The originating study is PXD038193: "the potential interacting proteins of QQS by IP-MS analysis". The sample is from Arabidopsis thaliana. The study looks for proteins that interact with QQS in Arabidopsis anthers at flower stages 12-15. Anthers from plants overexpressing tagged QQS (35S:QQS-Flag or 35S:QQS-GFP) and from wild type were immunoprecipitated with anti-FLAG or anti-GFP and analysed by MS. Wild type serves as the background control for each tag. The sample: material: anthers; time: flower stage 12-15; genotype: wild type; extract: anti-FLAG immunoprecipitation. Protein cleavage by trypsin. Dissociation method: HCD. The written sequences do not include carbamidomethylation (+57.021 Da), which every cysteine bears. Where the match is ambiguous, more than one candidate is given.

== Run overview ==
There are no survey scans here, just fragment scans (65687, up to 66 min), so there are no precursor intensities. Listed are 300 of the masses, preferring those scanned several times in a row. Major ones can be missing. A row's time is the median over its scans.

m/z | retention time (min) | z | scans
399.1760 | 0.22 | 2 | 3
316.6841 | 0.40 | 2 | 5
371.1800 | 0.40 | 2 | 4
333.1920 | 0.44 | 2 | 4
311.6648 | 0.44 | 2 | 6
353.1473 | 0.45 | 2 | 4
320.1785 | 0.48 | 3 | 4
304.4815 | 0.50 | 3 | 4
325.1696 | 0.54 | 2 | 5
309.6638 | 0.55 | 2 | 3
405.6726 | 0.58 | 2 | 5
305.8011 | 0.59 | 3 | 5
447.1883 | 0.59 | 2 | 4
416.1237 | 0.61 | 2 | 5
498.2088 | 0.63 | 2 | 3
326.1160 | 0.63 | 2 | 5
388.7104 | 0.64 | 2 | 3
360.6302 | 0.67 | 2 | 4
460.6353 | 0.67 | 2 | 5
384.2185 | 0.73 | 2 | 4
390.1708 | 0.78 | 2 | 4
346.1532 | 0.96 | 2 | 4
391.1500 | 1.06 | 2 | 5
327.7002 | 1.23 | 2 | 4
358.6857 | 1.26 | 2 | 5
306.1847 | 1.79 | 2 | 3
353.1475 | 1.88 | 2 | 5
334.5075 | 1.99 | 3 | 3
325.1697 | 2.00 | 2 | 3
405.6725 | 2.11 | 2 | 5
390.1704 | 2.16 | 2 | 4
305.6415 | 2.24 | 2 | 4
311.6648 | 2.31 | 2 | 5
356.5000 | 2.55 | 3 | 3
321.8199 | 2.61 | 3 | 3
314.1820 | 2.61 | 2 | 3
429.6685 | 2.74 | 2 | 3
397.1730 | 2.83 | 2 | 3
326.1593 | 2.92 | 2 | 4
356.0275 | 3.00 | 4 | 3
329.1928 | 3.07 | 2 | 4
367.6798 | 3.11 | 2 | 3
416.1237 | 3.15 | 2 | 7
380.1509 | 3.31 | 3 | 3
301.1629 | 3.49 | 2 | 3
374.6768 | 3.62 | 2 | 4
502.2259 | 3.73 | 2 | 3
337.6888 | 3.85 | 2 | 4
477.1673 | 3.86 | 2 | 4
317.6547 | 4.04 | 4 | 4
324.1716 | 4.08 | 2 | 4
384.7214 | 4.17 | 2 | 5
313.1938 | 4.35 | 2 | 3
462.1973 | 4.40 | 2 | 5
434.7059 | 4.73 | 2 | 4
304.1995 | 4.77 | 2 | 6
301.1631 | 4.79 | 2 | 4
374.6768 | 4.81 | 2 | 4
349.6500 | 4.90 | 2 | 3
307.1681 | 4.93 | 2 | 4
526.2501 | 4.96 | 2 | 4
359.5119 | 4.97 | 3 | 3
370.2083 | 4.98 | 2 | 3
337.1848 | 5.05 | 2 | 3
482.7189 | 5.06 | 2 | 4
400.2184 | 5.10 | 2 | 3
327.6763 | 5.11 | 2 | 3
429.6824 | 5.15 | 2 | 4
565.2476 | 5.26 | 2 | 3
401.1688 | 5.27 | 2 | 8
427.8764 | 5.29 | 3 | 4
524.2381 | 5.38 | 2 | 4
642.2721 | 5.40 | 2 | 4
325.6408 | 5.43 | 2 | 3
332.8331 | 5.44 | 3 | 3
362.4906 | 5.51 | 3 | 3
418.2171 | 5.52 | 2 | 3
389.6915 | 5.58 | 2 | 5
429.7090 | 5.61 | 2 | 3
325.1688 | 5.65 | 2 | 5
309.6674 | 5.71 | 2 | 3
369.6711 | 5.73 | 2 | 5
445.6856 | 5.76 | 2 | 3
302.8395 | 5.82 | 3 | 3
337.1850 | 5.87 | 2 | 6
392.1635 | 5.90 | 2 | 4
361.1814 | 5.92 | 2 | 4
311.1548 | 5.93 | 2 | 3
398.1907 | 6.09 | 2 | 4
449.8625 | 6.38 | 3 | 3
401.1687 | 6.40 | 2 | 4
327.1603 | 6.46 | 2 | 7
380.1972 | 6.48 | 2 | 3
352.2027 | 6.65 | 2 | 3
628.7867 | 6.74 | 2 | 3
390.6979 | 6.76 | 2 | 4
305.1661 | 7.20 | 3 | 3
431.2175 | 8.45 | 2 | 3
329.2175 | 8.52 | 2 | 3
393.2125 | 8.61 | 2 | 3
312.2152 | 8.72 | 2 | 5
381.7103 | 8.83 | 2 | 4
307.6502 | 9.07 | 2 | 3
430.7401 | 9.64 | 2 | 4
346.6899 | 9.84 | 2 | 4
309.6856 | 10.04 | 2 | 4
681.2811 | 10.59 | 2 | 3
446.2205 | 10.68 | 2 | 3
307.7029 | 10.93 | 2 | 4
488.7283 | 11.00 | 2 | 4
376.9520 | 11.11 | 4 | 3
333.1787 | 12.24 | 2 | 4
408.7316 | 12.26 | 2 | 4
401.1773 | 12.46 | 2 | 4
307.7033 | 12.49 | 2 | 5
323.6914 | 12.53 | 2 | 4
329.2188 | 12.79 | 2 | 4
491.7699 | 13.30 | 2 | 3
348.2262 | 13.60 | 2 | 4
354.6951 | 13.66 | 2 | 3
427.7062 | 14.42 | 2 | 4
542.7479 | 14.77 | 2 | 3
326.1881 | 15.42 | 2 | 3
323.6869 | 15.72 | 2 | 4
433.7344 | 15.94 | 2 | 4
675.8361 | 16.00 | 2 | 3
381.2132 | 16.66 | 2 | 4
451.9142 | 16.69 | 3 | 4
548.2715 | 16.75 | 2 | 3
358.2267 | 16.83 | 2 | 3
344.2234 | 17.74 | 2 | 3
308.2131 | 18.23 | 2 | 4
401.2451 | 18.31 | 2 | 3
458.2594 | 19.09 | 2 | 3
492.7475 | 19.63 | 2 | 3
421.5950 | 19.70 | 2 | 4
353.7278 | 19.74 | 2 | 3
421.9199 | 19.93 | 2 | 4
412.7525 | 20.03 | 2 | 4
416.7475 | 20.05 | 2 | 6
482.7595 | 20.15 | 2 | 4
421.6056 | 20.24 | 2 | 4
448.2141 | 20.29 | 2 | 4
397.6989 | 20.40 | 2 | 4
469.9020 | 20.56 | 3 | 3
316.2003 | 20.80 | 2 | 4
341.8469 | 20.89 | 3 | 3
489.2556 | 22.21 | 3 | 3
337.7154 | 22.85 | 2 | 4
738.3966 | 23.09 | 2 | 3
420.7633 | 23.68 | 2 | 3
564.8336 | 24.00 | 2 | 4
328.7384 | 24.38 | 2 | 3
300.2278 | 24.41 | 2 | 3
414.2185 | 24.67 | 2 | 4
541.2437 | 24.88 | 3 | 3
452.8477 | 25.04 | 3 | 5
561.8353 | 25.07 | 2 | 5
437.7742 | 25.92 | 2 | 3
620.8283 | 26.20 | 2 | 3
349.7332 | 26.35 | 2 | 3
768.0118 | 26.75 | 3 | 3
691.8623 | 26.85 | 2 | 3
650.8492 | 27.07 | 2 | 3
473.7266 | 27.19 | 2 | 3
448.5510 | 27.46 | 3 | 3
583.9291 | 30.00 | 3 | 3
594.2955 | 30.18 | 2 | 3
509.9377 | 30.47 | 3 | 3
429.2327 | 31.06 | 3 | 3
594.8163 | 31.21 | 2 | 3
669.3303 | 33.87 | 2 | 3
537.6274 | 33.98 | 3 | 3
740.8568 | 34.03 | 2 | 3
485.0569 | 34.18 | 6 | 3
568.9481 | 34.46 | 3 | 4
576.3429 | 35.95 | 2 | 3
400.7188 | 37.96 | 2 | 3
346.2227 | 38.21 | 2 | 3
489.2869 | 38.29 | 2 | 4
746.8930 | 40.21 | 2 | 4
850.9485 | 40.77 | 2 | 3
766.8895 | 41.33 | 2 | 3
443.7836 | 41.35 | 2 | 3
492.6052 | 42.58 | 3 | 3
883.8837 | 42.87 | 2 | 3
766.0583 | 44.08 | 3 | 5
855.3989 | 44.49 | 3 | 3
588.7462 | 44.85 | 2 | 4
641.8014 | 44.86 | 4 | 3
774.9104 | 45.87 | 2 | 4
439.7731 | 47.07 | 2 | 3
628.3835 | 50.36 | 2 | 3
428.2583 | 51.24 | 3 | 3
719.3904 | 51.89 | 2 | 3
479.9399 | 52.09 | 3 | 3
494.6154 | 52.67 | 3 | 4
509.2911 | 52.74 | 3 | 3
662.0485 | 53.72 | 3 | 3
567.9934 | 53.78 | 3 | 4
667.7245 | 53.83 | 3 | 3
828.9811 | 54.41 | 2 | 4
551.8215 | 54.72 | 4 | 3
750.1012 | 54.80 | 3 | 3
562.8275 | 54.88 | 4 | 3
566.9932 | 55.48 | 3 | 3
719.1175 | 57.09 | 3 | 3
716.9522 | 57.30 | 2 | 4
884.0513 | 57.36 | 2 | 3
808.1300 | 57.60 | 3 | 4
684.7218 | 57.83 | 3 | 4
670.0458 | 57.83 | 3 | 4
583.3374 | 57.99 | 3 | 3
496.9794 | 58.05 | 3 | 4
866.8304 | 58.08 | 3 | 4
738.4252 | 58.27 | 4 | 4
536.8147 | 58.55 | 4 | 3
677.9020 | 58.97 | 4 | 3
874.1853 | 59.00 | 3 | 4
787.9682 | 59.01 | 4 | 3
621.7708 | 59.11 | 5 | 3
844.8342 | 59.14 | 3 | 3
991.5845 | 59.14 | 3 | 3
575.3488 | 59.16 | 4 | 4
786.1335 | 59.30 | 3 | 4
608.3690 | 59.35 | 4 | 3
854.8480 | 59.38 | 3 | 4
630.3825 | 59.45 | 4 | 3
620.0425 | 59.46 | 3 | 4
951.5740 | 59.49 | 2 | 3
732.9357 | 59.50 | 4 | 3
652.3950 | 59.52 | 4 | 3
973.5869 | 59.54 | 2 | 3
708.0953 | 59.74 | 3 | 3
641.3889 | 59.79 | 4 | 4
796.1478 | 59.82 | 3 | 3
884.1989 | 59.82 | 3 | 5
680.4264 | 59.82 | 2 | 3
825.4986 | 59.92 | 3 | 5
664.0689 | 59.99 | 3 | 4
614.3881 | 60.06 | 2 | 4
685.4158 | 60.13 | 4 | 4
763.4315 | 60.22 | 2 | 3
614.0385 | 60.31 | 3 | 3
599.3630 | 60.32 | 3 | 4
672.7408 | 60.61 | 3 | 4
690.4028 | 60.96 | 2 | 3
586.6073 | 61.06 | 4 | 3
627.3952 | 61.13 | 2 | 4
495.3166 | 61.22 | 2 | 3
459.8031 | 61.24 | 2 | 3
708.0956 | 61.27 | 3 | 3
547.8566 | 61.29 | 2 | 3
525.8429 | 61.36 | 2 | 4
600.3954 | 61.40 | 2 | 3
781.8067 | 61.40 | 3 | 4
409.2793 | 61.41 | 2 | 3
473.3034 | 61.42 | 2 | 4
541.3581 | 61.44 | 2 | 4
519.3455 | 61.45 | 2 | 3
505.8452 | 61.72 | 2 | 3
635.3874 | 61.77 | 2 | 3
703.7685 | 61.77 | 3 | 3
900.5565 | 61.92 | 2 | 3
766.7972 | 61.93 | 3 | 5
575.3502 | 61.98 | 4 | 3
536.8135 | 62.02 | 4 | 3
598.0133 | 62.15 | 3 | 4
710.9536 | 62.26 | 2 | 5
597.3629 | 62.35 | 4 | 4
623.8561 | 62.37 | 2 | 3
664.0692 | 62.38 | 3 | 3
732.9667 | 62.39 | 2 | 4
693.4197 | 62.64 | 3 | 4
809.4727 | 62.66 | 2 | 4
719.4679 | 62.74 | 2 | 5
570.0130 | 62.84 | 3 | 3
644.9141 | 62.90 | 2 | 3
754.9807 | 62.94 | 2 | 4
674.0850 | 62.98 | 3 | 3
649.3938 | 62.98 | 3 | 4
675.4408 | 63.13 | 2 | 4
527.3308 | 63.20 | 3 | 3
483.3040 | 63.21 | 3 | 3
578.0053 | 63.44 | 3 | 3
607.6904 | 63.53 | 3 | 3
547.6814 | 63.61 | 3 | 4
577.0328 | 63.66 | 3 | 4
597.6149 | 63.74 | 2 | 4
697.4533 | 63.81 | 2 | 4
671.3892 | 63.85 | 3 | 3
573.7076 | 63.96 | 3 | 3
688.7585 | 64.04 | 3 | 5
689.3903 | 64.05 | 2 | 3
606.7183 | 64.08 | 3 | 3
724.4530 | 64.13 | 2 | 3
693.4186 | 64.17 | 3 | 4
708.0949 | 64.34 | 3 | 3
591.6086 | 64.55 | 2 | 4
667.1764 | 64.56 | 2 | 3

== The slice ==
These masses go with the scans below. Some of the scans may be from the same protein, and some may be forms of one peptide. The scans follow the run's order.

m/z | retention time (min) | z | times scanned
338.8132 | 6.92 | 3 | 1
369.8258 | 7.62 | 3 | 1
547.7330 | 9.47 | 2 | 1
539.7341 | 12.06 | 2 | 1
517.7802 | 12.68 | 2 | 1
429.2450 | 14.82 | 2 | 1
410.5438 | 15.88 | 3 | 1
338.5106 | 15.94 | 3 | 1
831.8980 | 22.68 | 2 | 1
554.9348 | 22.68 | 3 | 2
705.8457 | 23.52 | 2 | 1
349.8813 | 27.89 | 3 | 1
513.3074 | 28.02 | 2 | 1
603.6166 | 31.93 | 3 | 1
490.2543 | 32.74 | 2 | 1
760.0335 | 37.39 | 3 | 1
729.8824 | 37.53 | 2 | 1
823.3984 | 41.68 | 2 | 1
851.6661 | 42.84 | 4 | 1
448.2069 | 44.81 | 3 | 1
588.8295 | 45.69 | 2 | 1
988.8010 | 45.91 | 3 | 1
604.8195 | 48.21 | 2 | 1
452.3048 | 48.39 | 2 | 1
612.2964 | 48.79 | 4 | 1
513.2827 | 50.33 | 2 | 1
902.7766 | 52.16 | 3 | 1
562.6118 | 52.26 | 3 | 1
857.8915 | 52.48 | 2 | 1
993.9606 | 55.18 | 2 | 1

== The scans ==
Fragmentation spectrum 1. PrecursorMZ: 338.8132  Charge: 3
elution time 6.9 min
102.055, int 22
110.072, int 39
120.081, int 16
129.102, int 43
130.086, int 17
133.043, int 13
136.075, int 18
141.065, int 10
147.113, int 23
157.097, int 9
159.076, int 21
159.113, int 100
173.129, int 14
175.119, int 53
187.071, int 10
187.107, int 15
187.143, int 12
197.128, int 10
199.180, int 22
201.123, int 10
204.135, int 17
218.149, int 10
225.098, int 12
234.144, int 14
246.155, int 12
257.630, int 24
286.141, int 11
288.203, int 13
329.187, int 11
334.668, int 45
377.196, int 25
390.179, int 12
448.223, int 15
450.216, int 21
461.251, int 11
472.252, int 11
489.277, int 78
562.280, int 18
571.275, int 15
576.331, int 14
Leading candidate: CGEPGHMAR
Confidence: 99%
Marked peaks: 102.055 = immonium E, 110.072 = immonium H, 133.043 = a1, 175.119 = y1, 246.155 = y2, 257.630 = y4++, 286.141 = y5++, 334.668 = y6++, 377.196 = y3, 571.275 = y5

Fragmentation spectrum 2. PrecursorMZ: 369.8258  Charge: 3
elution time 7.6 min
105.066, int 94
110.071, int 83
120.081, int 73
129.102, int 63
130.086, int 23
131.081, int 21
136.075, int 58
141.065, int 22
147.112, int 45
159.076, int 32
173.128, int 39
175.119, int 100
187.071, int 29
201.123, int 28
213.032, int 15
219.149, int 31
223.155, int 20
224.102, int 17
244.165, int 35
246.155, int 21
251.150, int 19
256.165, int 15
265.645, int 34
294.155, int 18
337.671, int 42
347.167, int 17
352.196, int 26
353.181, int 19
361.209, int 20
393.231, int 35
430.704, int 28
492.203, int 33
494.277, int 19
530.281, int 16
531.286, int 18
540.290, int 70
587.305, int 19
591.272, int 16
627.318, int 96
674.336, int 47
Leading candidate: SCGESGHFAR
Confidence: 99%
Marked peaks: 110.071 = immonium H, 120.081 = immonium F, 175.119 = y1, 246.155 = y2, 265.645 = y4++, 294.155 = y5++, 337.671 = y6++, 430.704 = y8++, 530.281 = y4, 587.305 = y5, 674.336 = y6

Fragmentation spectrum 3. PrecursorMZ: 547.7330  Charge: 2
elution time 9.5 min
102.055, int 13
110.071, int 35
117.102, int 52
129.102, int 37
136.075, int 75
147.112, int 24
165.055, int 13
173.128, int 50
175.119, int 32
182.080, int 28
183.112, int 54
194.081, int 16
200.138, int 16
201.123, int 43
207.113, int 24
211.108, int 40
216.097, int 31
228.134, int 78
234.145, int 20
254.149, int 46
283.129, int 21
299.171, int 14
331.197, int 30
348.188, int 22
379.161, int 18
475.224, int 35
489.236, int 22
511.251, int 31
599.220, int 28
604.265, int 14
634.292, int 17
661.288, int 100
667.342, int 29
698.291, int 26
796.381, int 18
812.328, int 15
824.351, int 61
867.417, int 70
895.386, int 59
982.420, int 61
Leading candidate: HM[Oxidation]EGAGVNTY
Confidence: 75%
Marked peaks: 102.055 = immonium E, 110.071 = immonium H, 136.075 = immonium Y, 182.080 = y1, 228.134 = internal AGV, 283.129 = y2, 379.161 = y3-H2O, 599.220 = b6, 634.292 = b7-CH4SO, 698.291 = b7, 812.328 = b8

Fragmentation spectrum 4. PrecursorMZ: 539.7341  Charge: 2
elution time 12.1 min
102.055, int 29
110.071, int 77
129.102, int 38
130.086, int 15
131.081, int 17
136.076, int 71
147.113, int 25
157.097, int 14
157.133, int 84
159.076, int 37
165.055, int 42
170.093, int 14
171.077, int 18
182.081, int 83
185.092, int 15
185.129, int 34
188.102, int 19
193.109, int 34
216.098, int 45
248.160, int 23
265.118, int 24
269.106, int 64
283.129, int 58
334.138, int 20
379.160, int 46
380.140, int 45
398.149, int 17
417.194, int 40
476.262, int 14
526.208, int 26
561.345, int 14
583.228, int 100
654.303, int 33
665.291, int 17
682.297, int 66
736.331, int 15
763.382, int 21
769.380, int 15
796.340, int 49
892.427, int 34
Leading candidate: HMEGAGVNTY
Confidence: 99%
Marked peaks: 102.055 = immonium E, 110.071 = immonium H, 129.102 = internal GV-CO, 136.076 = immonium Y, 157.097 = internal GV, 182.081 = y1, 188.102 = internal NT-CO, 216.098 = internal NT, 265.118 = y2-H2O, 269.106 = b2, 283.129 = y2, 379.160 = y3-H2O, 380.140 = b3-H2O, 398.149 = b3, 526.208 = b5, 583.228 = b6, 654.303 = a7, 682.297 = b7, 796.340 = b8

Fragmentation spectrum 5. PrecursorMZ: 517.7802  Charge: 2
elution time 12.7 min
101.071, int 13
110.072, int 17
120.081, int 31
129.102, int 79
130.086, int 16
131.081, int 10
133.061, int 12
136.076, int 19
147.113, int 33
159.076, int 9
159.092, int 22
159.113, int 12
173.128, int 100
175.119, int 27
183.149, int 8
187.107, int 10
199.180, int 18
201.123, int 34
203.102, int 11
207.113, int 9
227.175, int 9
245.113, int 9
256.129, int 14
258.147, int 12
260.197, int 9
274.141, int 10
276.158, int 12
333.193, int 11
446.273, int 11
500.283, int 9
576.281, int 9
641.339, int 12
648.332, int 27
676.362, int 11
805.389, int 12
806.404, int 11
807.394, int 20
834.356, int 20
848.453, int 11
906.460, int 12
Leading candidate: KVEM[Oxidation]LDGVK
Confidence: 60%
Could also be: KVEMELGTK, probability 20%
More than one peptide fits the precursor and some of the fragments.
Marked peaks (top candidate): 129.102 = y1-H2O, 130.086 = y1-NH3, 147.113 = y1, 807.394 = y7, 906.460 = y8

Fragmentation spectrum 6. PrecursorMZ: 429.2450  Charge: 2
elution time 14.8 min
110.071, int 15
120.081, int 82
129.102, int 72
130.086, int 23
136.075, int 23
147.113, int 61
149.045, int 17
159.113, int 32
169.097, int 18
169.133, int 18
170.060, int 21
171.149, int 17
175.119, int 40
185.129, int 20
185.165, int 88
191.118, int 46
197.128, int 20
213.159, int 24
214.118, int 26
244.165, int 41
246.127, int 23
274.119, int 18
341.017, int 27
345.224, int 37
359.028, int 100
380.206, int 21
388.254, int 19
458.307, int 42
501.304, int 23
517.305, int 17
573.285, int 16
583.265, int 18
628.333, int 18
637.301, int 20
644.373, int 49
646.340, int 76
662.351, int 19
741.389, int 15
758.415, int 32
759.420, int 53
Leading candidate: VNGEIGLR
Confidence: 99%
Marked peaks: 175.119 = y1, 214.118 = b2, 345.224 = y3, 458.307 = y4, 644.373 = y6, 741.389 = y7-NH3, 758.415 = y7

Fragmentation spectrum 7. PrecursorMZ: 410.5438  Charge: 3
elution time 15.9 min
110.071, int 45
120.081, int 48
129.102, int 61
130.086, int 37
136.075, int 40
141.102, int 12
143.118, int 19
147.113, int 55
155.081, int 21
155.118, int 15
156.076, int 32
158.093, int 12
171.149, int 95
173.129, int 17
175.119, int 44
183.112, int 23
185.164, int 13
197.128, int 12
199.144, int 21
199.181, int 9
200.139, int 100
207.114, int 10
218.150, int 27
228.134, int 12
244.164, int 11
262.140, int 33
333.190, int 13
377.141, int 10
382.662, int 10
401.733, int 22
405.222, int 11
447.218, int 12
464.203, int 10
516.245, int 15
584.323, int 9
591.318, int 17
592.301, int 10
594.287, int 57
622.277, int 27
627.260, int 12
Leading candidate: VVPGIHYSDDK
Confidence: 99%
Marked peaks: 110.071 = immonium H, 129.102 = y1-H2O, 130.086 = y1-NH3, 136.075 = immonium Y, 147.113 = y1, 171.149 = a2, 199.144 = b2, 262.140 = y2, 382.662 = y6++, 405.222 = internal PGIH, 464.203 = y4, 516.245 = y9++, 627.260 = y5

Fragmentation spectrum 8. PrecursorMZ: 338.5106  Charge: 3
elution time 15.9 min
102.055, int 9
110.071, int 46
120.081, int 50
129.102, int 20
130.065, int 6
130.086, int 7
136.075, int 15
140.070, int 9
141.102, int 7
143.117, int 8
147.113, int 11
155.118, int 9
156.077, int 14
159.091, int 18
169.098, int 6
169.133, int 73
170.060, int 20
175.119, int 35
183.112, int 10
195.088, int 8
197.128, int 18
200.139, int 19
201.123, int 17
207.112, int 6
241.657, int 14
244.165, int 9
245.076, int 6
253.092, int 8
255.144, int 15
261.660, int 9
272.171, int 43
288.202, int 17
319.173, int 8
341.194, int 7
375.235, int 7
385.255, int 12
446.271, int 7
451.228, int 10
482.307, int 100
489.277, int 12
Leading candidate: QTFDHIPR
Confidence: 99%
Marked peaks: 110.071 = immonium H, 120.081 = immonium F, 175.119 = y1, 255.144 = y2-NH3, 261.660 = y4++, 272.171 = y2, 319.173 = y5++, 385.255 = y3

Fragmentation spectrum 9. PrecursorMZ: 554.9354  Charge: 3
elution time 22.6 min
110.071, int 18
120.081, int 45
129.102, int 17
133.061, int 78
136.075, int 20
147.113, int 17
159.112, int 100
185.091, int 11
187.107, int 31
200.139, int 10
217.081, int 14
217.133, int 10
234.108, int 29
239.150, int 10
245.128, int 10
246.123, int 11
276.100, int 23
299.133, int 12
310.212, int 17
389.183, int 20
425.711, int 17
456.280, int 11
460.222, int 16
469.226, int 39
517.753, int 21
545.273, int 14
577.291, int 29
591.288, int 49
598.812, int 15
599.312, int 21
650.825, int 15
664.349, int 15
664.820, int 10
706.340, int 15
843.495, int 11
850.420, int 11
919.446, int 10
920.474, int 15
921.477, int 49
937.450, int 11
Leading candidate: VRPSSAHDSPFFTTN
Confidence: 99%
Marked peaks: 110.071 = immonium H, 120.081 = b2-NH3++, 133.061 = y1, 185.091 = internal PS, 217.081 = y2-NH3, 217.133 = internal PF-CO, 234.108 = y2, 239.150 = b2-NH3, 245.128 = internal PF, 425.711 = b8++, 460.222 = b9-H2O++, 469.226 = b9++, 517.753 = b10++, 591.288 = b11++, 664.820 = b12++, 706.340 = b13-H2O++, 850.420 = b8, 937.450 = b9

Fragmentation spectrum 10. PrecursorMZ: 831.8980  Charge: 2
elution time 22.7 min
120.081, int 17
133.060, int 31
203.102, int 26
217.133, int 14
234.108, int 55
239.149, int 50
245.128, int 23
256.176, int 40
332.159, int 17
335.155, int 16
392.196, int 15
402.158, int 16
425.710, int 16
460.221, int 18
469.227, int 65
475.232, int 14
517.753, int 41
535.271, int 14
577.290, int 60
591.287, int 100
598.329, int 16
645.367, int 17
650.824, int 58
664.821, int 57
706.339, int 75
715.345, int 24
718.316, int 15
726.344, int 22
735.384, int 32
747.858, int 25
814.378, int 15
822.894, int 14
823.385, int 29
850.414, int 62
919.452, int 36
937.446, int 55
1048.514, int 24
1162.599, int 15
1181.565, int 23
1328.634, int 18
Same neutral mass as scan 9, at another charge and at about the same time. Recurring here: that scan's b8++, b9, b9++, b10++, b11++, b12++, y1 and y2.
Leading candidate: VRPSSAHDSPFFTTN
Confidence: 99%
Marked peaks: 120.081 = immonium F, 133.060 = y1, 203.102 = internal TT, 217.133 = internal PF-CO, 234.108 = y2, 239.149 = b2-NH3, 245.128 = internal PF, 256.176 = b2, 332.159 = internal SPF, 335.155 = y3, 392.196 = internal PFF, 425.710 = b8++, 460.221 = b9-H2O++, 469.227 = b9++, 517.753 = b10++, 591.287 = b11++, 598.329 = b6, 664.821 = b12++, 706.339 = b13-H2O++, 715.345 = b13++, 726.344 = y6, 735.384 = b7, 822.894 = prec-H2O++, 823.385 = prec-NH3++, 850.414 = b8, 937.446 = b9, 1181.565 = b11, 1328.634 = b12

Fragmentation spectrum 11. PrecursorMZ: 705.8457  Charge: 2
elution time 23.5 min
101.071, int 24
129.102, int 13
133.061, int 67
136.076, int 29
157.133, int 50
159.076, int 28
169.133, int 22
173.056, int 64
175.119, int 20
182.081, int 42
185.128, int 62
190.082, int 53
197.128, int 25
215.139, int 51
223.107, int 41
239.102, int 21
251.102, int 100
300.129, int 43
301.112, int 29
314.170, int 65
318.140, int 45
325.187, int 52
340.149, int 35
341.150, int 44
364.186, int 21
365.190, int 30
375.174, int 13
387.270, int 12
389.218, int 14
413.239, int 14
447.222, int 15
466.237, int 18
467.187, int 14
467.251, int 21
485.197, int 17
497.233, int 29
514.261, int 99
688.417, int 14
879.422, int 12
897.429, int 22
Leading candidate: AIEVSGPDGAPVQGN
Confidence: 99%
Marked peaks: 101.071 = immonium Q, 133.061 = y1, 157.133 = a2, 169.133 = internal PV-CO, 173.056 = y2-NH3, 185.128 = b2, 190.082 = y2, 197.128 = internal PV, 300.129 = y3-H2O, 301.112 = y3-NH3, 314.170 = b3, 318.140 = y3, 325.187 = internal PVQ, 413.239 = b4, 497.233 = y5-NH3, 514.261 = y5, 879.422 = b10-H2O, 897.429 = b10

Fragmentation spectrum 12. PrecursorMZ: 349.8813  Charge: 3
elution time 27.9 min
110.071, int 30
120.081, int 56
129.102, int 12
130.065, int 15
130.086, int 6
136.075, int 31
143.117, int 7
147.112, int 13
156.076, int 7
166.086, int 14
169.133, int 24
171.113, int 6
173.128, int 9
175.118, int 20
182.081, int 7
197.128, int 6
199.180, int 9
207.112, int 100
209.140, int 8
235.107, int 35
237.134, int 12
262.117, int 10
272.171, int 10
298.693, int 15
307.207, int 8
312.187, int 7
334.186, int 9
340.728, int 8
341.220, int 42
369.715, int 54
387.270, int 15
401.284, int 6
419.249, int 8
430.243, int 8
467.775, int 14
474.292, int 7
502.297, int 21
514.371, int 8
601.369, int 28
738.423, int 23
Leading candidate: IPVHVDLVR
Confidence: 99%
Marked peaks: 110.071 = immonium H, 175.118 = y1, 312.187 = y8+++, 334.186 = internal PVH, 369.715 = y6++, 387.270 = y3, 419.249 = y7++, 467.775 = y8++, 502.297 = y4, 601.369 = y5, 738.423 = y6

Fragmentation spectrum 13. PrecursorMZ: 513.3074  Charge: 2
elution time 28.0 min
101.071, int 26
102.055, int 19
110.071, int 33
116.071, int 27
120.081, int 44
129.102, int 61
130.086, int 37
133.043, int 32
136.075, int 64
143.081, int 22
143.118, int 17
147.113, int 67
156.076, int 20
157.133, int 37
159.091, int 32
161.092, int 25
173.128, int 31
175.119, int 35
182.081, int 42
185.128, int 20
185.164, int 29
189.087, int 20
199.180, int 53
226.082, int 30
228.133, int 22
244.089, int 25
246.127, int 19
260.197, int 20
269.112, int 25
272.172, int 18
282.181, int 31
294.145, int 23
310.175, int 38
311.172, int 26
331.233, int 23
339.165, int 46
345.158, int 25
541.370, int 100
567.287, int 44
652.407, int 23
Leading candidate: ENLQPLALK
Confidence: 90%
Marked peaks: 101.071 = immonium Q, 102.055 = a1, 129.102 = y1-H2O, 130.086 = y1-NH3, 147.113 = y1, 226.082 = b2-H2O, 244.089 = b2, 260.197 = y2, 282.181 = internal PLA, 331.233 = y3, 339.165 = b3-H2O, 541.370 = y5, 652.407 = y6-NH3

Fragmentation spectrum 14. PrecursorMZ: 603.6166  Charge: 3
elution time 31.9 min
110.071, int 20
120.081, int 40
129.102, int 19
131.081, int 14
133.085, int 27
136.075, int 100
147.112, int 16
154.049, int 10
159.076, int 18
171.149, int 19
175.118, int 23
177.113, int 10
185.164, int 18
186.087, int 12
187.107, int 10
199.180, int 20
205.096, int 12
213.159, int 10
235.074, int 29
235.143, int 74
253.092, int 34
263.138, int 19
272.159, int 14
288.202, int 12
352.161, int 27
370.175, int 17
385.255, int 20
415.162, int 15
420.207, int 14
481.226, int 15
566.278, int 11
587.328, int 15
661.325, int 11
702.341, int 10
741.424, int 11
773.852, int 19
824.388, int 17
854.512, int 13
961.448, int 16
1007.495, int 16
Leading candidate: YVNWDGIHYTEAANR
Confidence: 90%
Marked peaks: 110.071 = immonium H, 136.075 = immonium Y, 175.118 = y1, 235.143 = a2, 263.138 = b2, 481.226 = y8++, 566.278 = y10++, 661.325 = y6, 773.852 = y13++, 824.388 = y7, 961.448 = y8
Probable second peptide in the scan: DHVIALGDPLR (2+), giving 253.092 = b2, 288.202 = y2, 352.161 = b3, 385.255 = y3, 741.424 = y7, 854.512 = y8

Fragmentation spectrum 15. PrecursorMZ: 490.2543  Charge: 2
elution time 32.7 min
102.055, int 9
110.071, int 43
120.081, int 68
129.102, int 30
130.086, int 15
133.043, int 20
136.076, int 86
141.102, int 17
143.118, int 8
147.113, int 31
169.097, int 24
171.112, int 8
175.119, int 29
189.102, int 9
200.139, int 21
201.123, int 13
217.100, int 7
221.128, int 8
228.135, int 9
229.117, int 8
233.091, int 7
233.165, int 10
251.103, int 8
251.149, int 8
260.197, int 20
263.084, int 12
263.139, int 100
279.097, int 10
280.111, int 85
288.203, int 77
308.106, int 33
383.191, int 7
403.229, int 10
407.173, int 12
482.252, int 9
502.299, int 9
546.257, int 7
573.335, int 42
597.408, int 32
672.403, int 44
Leading candidate: CFVAVDLR
Confidence: 99%
Marked peaks: 120.081 = immonium F, 133.043 = a1, 143.118 = internal VA-CO, 171.112 = internal VA, 175.119 = y1, 201.123 = internal DL-CO, 229.117 = internal DL, 280.111 = a2, 288.203 = y2, 308.106 = b2, 403.229 = y3, 407.173 = b3, 502.299 = y4, 573.335 = y5, 672.403 = y6

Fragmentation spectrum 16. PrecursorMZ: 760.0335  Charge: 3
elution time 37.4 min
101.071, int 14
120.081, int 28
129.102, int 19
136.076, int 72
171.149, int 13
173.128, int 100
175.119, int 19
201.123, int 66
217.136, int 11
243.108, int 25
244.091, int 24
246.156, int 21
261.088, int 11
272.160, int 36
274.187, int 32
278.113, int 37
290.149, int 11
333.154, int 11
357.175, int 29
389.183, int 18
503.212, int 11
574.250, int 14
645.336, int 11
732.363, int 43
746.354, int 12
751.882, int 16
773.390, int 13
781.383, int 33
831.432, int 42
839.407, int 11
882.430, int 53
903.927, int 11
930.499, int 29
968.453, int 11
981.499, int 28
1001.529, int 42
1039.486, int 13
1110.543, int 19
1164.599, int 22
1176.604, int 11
Leading candidate: SLAAEESVEFDVEVDNSGRPK
Confidence: 90%
Marked peaks: 120.081 = immonium F, 129.102 = y1-H2O, 173.128 = a2, 201.123 = b2, 272.160 = b3, 746.354 = y13++, 773.390 = y7, 839.407 = y15++, 903.927 = y16++, 968.453 = y17++, 1039.486 = y19++

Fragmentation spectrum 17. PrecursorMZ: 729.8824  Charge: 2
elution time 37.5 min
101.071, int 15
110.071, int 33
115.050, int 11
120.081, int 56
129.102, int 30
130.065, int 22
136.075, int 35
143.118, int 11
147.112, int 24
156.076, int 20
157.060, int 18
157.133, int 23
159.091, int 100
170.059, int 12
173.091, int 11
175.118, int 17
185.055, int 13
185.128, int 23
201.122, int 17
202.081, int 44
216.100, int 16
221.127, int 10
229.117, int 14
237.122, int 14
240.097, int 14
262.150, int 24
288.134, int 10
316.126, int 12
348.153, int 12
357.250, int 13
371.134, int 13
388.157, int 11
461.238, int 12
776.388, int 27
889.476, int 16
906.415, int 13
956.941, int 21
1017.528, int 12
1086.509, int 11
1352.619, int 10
Leading candidate: ALEQQITNAIDSR
Confidence: 99%
Marked peaks: 101.071 = immonium Q, 157.133 = a2, 175.118 = y1, 185.128 = b2, 262.150 = y2, 776.388 = y7, 889.476 = y8, 1017.528 = y9

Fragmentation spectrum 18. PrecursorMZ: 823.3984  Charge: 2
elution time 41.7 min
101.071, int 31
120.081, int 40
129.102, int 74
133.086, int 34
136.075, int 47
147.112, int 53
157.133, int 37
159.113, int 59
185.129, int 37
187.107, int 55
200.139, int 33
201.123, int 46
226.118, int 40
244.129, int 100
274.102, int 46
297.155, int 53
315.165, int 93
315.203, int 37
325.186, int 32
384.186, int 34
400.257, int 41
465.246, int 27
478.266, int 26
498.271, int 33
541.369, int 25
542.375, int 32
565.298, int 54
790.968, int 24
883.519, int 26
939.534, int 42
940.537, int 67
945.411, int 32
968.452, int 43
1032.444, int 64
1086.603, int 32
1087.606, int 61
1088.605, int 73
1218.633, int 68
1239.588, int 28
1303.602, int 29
Leading candidate: SVGVSAISGAGM[Oxidation]DGFFK
Confidence: 90%
Marked peaks: 120.081 = immonium F, 129.102 = y1-H2O, 147.112 = y1, 159.113 = a2, 187.107 = b2, 226.118 = b3-H2O, 244.129 = b3, 315.165 = internal GVSA, 325.186 = b4-H2O, 498.271 = y4, 945.411 = y9, 968.452 = y10-CH4SO, 1032.444 = y10, 1303.602 = y13

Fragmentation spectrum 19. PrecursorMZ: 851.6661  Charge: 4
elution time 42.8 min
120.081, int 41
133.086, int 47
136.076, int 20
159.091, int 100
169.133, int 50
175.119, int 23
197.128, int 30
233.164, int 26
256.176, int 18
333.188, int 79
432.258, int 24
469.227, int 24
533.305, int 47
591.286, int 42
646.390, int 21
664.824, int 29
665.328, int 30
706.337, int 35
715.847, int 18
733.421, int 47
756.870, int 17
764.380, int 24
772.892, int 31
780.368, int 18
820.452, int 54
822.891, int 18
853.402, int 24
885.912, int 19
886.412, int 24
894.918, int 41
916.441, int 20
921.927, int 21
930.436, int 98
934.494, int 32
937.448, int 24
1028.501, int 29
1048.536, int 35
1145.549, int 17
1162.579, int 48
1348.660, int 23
Against scan 9, this peptide measures about 1740.85 Da heavier. The peaks in common include that scan's b9, b9++, b11++ and b12++.
Leading candidate: VRPSSAHDSPFFTTNSGAPVWNNNSSLTVGTR
Confidence: 99%
Marked peaks: 120.081 = b2-NH3++, 159.091 = immonium W, 169.133 = internal PV-CO, 175.119 = y1, 197.128 = internal PV, 256.176 = b2, 333.188 = y3, 432.258 = y4, 469.227 = b9++, 533.305 = y5, 591.286 = b11++, 646.390 = y6, 664.824 = b12++, 665.328 = b12++ isotope, 706.337 = b13-H2O++, 715.847 = y13-NH3++, 733.421 = y7, 756.870 = b14-H2O++, 764.380 = y14-NH3++, 772.892 = y14++, 820.452 = y8, 822.891 = b15++, 885.912 = b17-H2O++, 886.412 = b17-NH3++, 894.918 = b17++, 921.927 = b18-NH3++, 930.436 = b18++, 934.494 = y9, 937.448 = b9, 1028.501 = b20++, 1048.536 = y10, 1145.549 = y11-NH3, 1162.579 = y11, 1348.660 = y12

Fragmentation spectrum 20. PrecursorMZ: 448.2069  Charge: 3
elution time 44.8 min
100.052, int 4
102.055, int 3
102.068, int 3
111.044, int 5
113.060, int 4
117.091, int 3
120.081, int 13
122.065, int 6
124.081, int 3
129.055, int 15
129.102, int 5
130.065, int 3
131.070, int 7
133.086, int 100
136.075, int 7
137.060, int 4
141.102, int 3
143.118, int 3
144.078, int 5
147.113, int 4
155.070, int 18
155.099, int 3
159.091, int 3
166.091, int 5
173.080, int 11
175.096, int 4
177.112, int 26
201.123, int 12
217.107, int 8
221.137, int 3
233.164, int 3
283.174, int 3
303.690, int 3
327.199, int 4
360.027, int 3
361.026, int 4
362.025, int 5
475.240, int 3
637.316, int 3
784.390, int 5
Leading candidate: DITDEFFHYR
Confidence: 60%
Marked peaks: 102.055 = immonium E, 120.081 = immonium F, 136.075 = immonium Y, 201.123 = a2, 475.240 = y3

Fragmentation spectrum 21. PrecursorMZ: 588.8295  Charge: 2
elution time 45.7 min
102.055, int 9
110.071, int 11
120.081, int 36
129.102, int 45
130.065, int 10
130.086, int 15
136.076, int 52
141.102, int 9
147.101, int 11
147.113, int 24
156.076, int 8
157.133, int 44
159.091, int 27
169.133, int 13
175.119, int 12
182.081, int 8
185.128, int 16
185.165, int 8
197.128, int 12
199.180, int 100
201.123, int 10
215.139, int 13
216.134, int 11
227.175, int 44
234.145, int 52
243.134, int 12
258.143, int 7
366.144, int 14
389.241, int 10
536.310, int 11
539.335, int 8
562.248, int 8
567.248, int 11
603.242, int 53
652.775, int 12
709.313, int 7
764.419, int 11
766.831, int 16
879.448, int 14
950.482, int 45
Leading candidate: LLADVEFLEK
Confidence: 99%
Marked peaks: 102.055 = immonium E, 120.081 = immonium F, 129.102 = y1-H2O, 130.086 = y1-NH3, 147.113 = y1, 199.180 = a2, 227.175 = b2, 258.143 = y2-H2O, 389.241 = y3, 536.310 = y4, 764.419 = y6, 879.448 = y7, 950.482 = y8

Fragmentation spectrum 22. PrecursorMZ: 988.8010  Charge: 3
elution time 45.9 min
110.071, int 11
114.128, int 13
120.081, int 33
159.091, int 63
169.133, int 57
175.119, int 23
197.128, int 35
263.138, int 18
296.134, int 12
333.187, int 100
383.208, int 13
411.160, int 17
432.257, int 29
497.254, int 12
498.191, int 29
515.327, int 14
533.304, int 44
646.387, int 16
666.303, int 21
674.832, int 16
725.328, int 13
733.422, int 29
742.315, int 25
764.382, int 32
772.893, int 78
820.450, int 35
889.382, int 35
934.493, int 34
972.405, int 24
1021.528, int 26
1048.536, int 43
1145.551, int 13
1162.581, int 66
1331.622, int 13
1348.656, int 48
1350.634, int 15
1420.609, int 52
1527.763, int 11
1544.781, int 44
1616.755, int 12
Relative to scan 19, the neutral mass is about 439.25 Da lighter. The peaks in common include that scan's y6, y7, y8, y9, y10, y11, y12 and y14++. Moved by the same mass: scan 19's b9 to 498.191 (b5 here).
Leading candidate: SAHDSPFFTTNSGAPVWNNNSSLTVGTR
Confidence: 99%
Marked peaks: 110.071 = immonium H, 120.081 = immonium F, 159.091 = immonium W, 169.133 = internal PV-CO, 175.119 = y1, 197.128 = internal PV, 296.134 = b3, 333.187 = y3, 383.208 = internal PVW, 411.160 = b4, 432.257 = y4, 498.191 = b5, 533.304 = y5, 646.387 = y6, 674.832 = y12++, 733.422 = y7, 742.315 = b7, 764.382 = y14-NH3++, 772.893 = y14++, 820.450 = y8, 889.382 = b8, 934.493 = y9, 1048.536 = y10, 1145.551 = y11-NH3, 1162.581 = y11, 1331.622 = y12-NH3, 1348.656 = y12, 1420.609 = b14, 1527.763 = y14-NH3, 1544.781 = y14

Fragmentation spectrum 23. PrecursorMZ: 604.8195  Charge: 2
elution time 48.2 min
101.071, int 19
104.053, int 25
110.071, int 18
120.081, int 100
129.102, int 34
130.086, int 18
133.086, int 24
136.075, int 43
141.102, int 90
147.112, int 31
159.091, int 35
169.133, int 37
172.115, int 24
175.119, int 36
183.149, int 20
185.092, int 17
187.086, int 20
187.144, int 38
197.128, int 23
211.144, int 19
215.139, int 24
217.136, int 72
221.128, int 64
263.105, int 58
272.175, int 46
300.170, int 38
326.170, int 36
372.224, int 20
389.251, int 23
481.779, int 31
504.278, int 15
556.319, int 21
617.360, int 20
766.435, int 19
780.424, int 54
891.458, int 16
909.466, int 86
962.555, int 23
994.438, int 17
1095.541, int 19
Leading candidate: IWEYLDLTR
Confidence: 99%
Marked peaks: 136.075 = immonium Y, 159.091 = immonium W, 175.119 = y1, 272.175 = a2, 300.170 = b2, 372.224 = y3-NH3, 389.251 = y3, 504.278 = y4, 617.360 = y5, 780.424 = y6, 891.458 = y7-H2O, 909.466 = y7, 1095.541 = y8

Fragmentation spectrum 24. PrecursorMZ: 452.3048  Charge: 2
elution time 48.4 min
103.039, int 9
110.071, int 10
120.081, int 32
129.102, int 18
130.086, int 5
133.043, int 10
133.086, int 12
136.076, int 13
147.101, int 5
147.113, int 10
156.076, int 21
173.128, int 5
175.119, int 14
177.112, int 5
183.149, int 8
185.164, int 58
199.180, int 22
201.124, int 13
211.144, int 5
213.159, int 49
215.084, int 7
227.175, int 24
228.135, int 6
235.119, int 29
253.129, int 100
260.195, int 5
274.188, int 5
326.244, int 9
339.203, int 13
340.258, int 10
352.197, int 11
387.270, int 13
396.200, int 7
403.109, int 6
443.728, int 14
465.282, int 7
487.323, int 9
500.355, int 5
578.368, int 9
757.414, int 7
Leading candidate: VLILIVPH
Confidence: 99%
Marked peaks: 110.071 = immonium H, 156.076 = y1, 185.164 = a2, 199.180 = internal LI-CO, 213.159 = b2, 227.175 = internal LI, 235.119 = y2-H2O, 253.129 = y2, 326.244 = b3, 340.258 = internal LIL, 352.197 = y3, 465.282 = y4, 578.368 = y5

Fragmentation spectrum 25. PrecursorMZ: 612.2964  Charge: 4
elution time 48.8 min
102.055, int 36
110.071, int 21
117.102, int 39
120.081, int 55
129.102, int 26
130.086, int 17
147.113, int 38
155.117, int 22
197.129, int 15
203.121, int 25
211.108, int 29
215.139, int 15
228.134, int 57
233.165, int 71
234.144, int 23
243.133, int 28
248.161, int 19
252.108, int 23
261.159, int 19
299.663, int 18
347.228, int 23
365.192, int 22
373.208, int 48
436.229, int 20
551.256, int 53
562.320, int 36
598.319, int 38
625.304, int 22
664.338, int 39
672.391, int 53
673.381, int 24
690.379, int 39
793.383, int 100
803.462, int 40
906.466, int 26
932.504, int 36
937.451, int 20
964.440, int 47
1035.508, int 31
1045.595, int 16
Leading candidate: VQVMDPAHEDKFDFDPLDVTK
Confidence: 90%
Marked peaks: 102.055 = immonium E, 110.071 = immonium H, 120.081 = immonium F, 129.102 = y1-H2O, 130.086 = y1-NH3, 147.113 = y1, 211.108 = b2-NH3, 228.134 = b2, 248.161 = y2, 347.228 = y3, 625.304 = y16+++, 672.391 = y6, 937.451 = y16++

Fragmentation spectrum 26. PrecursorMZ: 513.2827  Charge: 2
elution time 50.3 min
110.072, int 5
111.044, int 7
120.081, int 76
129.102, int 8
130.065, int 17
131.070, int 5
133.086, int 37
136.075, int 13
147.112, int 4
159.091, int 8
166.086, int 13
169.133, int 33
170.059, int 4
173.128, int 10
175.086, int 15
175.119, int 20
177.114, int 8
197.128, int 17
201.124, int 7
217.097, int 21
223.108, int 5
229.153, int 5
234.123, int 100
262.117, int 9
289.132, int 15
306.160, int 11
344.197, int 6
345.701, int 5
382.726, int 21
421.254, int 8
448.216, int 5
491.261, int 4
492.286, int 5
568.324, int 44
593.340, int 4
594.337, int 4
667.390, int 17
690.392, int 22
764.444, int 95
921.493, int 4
Leading candidate: NFPVFFVR
Confidence: 99%
Marked peaks: 120.081 = immonium F, 169.133 = internal PV-CO, 175.119 = y1, 197.128 = internal PV, 234.123 = a2, 262.117 = b2, 344.197 = internal FPV, 382.726 = y6++, 421.254 = y3, 491.261 = internal FPVF, 568.324 = y4, 667.390 = y5, 764.444 = y6

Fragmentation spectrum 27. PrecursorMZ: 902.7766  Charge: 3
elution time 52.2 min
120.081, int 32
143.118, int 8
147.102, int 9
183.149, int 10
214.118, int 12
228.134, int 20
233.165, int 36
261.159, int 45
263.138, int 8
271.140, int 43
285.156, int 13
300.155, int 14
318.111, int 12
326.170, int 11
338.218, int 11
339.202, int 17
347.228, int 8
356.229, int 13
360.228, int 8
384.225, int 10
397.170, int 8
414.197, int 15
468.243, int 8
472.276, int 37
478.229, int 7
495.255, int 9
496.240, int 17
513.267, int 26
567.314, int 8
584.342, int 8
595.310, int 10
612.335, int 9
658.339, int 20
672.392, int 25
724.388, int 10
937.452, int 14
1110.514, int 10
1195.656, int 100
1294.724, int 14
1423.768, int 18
Relative to scan 25, the neutral mass is about 260.15 Da heavier. The peaks in common include that scan's y3, y6 and y16++.
Leading candidate: LFVQVMDPAHEDKFDFDPLDVTK
Confidence: 60%
Marked peaks: 120.081 = immonium F, 233.165 = a2, 261.159 = b2, 326.170 = internal DPL, 347.228 = y3, 360.228 = b3, 672.392 = y6, 937.452 = y16++

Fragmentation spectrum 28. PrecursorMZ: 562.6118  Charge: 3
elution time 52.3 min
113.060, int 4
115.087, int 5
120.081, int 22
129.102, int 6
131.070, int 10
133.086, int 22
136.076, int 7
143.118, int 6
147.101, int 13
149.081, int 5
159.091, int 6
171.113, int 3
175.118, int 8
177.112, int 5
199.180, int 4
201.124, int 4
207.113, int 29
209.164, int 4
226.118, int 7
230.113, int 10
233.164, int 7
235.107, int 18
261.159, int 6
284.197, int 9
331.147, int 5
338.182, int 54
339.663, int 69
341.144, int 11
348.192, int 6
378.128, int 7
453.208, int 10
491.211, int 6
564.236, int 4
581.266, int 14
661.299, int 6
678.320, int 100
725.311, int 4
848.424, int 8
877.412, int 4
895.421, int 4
Leading candidate: SFLFDDLGIPQDYR
Confidence: 99%
Marked peaks: 120.081 = immonium F, 136.076 = immonium Y, 143.118 = internal LG-CO, 171.113 = internal LG, 175.118 = y1, 207.113 = a2, 226.118 = internal PQ, 233.164 = internal FL-CO, 235.107 = b2, 261.159 = internal FL, 284.197 = internal LGI, 331.147 = y5-NH3++, 338.182 = y2, 339.663 = y5++, 341.144 = internal PQD, 348.192 = b3, 378.128 = internal FDD, 453.208 = y3, 491.211 = internal LFDD, 564.236 = y4-NH3, 581.266 = y4, 661.299 = y5-NH3, 678.320 = y5, 725.311 = b6, 848.424 = y7, 877.412 = b8-H2O, 895.421 = b8

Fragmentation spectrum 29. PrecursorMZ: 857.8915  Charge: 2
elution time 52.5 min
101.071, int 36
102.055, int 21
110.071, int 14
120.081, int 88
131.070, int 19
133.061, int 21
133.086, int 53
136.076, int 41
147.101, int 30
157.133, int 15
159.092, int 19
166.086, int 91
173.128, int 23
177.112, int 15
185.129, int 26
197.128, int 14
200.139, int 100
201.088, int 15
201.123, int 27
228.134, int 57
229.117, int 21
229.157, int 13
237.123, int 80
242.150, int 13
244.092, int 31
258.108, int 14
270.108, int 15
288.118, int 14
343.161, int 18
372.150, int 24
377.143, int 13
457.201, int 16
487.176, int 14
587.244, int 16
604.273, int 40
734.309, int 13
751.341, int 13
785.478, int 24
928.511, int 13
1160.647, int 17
Leading candidate: NIDNFFNENEQIAF
Confidence: 99%
Marked peaks: 101.071 = immonium Q, 102.055 = immonium E, 120.081 = immonium F, 157.133 = internal IA-CO, 166.086 = y1, 185.129 = internal IA, 200.139 = a2, 201.123 = internal ID-CO, 228.134 = b2, 229.117 = internal ID, 237.123 = y2, 242.150 = internal QI, 244.092 = internal NE, 258.108 = internal EQ, 343.161 = b3, 372.150 = internal NEQ, 377.143 = internal DNF, 457.201 = b4, 487.176 = internal NENE, 587.244 = b5-NH3, 604.273 = b5, 734.309 = b6-NH3, 751.341 = b6

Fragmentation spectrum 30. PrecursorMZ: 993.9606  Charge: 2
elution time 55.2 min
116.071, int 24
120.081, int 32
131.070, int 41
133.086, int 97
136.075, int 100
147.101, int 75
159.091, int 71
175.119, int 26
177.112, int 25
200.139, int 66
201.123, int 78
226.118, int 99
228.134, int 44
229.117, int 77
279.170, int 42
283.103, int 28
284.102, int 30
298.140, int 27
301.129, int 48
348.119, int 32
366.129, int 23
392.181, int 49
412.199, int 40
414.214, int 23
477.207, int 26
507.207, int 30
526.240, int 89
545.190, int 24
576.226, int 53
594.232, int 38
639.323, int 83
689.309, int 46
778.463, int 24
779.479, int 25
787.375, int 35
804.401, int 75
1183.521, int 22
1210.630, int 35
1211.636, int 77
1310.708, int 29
Leading candidate: DLYDSIAAGNYPQWNLF
Confidence: 90%
Marked peaks: 120.081 = immonium F, 136.075 = immonium Y, 159.091 = immonium W, 201.123 = a2, 229.117 = b2, 279.170 = y2, 348.119 = internal YDS-H2O, 366.129 = internal YDS, 392.181 = b3, 412.199 = internal PQW, 414.214 = internal WNL, 507.207 = b4, 526.240 = internal PQWN, 576.226 = b5-H2O, 639.323 = internal PQWNL, 689.309 = b6-H2O, 787.375 = y6-NH3, 804.401 = y6, 1183.521 = b11

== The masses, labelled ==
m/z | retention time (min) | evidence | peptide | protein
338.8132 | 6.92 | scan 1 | CGEPGHMAR | CSP4 (or a close relative)
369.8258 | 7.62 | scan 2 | SCGESGHFAR | CSP4 (or a close relative)
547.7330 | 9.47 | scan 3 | HM[Oxidation]EGAGVNTY (uncertain) | CAT1, if the peptide is right
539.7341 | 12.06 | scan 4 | HMEGAGVNTY | CAT1
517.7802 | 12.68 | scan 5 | KVEM[Oxidation]LDGVK (uncertain) | -
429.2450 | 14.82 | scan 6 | VNGEIGLR | At3g50280
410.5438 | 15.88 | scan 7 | VVPGIHYSDDK | CAT1
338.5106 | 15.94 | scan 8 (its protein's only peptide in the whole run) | QTFDHIPR | RABA4A (rests on one peptide)
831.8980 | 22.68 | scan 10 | VRPSSAHDSPFFTTN | CAT1
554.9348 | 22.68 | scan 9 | VRPSSAHDSPFFTTN | CAT1
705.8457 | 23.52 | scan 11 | AIEVSGPDGAPVQGN | CSP4
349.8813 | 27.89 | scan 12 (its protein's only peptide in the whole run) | IPVHVDLVR | PUX5 (rests on one peptide)
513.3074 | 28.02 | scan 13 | ENLQPLALK | At3g50280
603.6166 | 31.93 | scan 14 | YVNWDGIHYTEAANR | At3g05180
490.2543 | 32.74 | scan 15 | CFVAVDLR | At3g50280
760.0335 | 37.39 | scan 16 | SLAAEESVEFDVEVDNSGRPK | CSP4
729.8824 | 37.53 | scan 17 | ALEQQITNAIDSR | HECT-type E3 ubiquitin transferase (A0A7G2EM98)
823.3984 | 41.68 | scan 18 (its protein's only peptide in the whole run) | SVGVSAISGAGM[Oxidation]DGFFK | QQT2 (rests on one peptide)
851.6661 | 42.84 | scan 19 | VRPSSAHDSPFFTTNSGAPVWNNNSSLTVGTR | CAT1
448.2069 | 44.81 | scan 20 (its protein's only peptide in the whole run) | DITDEFFHYR (uncertain) | GLDH, if the peptide is right (rests on one peptide)
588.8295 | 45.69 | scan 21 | LLADVEFLEK | At3g50280
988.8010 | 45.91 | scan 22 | SAHDSPFFTTNSGAPVWNNNSSLTVGTR | CAT1
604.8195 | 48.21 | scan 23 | IWEYLDLTR | DRG3
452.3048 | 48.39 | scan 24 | VLILIVPH | HECT-type E3 ubiquitin transferase (A0A7G2EM98)
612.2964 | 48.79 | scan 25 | VQVMDPAHEDKFDFDPLDVTK | CAT1
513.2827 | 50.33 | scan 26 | NFPVFFVR | CAT1
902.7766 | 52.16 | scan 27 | LFVQVMDPAHEDKFDFDPLDVTK (uncertain) | CAT1, if the peptide is right
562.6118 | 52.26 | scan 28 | SFLFDDLGIPQDYR | CAT1
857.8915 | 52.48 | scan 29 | NIDNFFNENEQIAF | CAT1
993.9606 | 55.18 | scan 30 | DLYDSIAAGNYPQWNLF | CAT1

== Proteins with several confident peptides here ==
- Scans 1, 2, 11 and 16: 4 peptides of Cold shock domain-containing protein 4 (CSP4, Q38896). These scans cover residues 54-89, 141-149 and 184-193 of its 201 residues. 2 of the peptides could also come from a close relative.
- Scans 4, 7, 9, 10, 19, 22, 25, 26, 28, 29 and 30: 10 peptides of Catalase-1 (CAT1, Q96528). These scans cover residues 6-37, 139-146, 187-210, 254-291, 311-324 and 329-339 of its 492 residues. Scans 3 and 27 may belong here too.
- Scans 6, 13, 15 and 21: 4 peptides of Uncharacterized acetyltransferase At3g50280 (At3g50280, Q9SND9). These scans cover residues 189-197, 247-254, 286-293 and 432-441 of its 443 residues.
- Scans 17 and 24: 2 peptides of HECT-type E3 ubiquitin transferase (AT9943_LOCUS11284, A0A7G2EM98). These scans cover residues 24-31 and 176-188 of its 964 residues.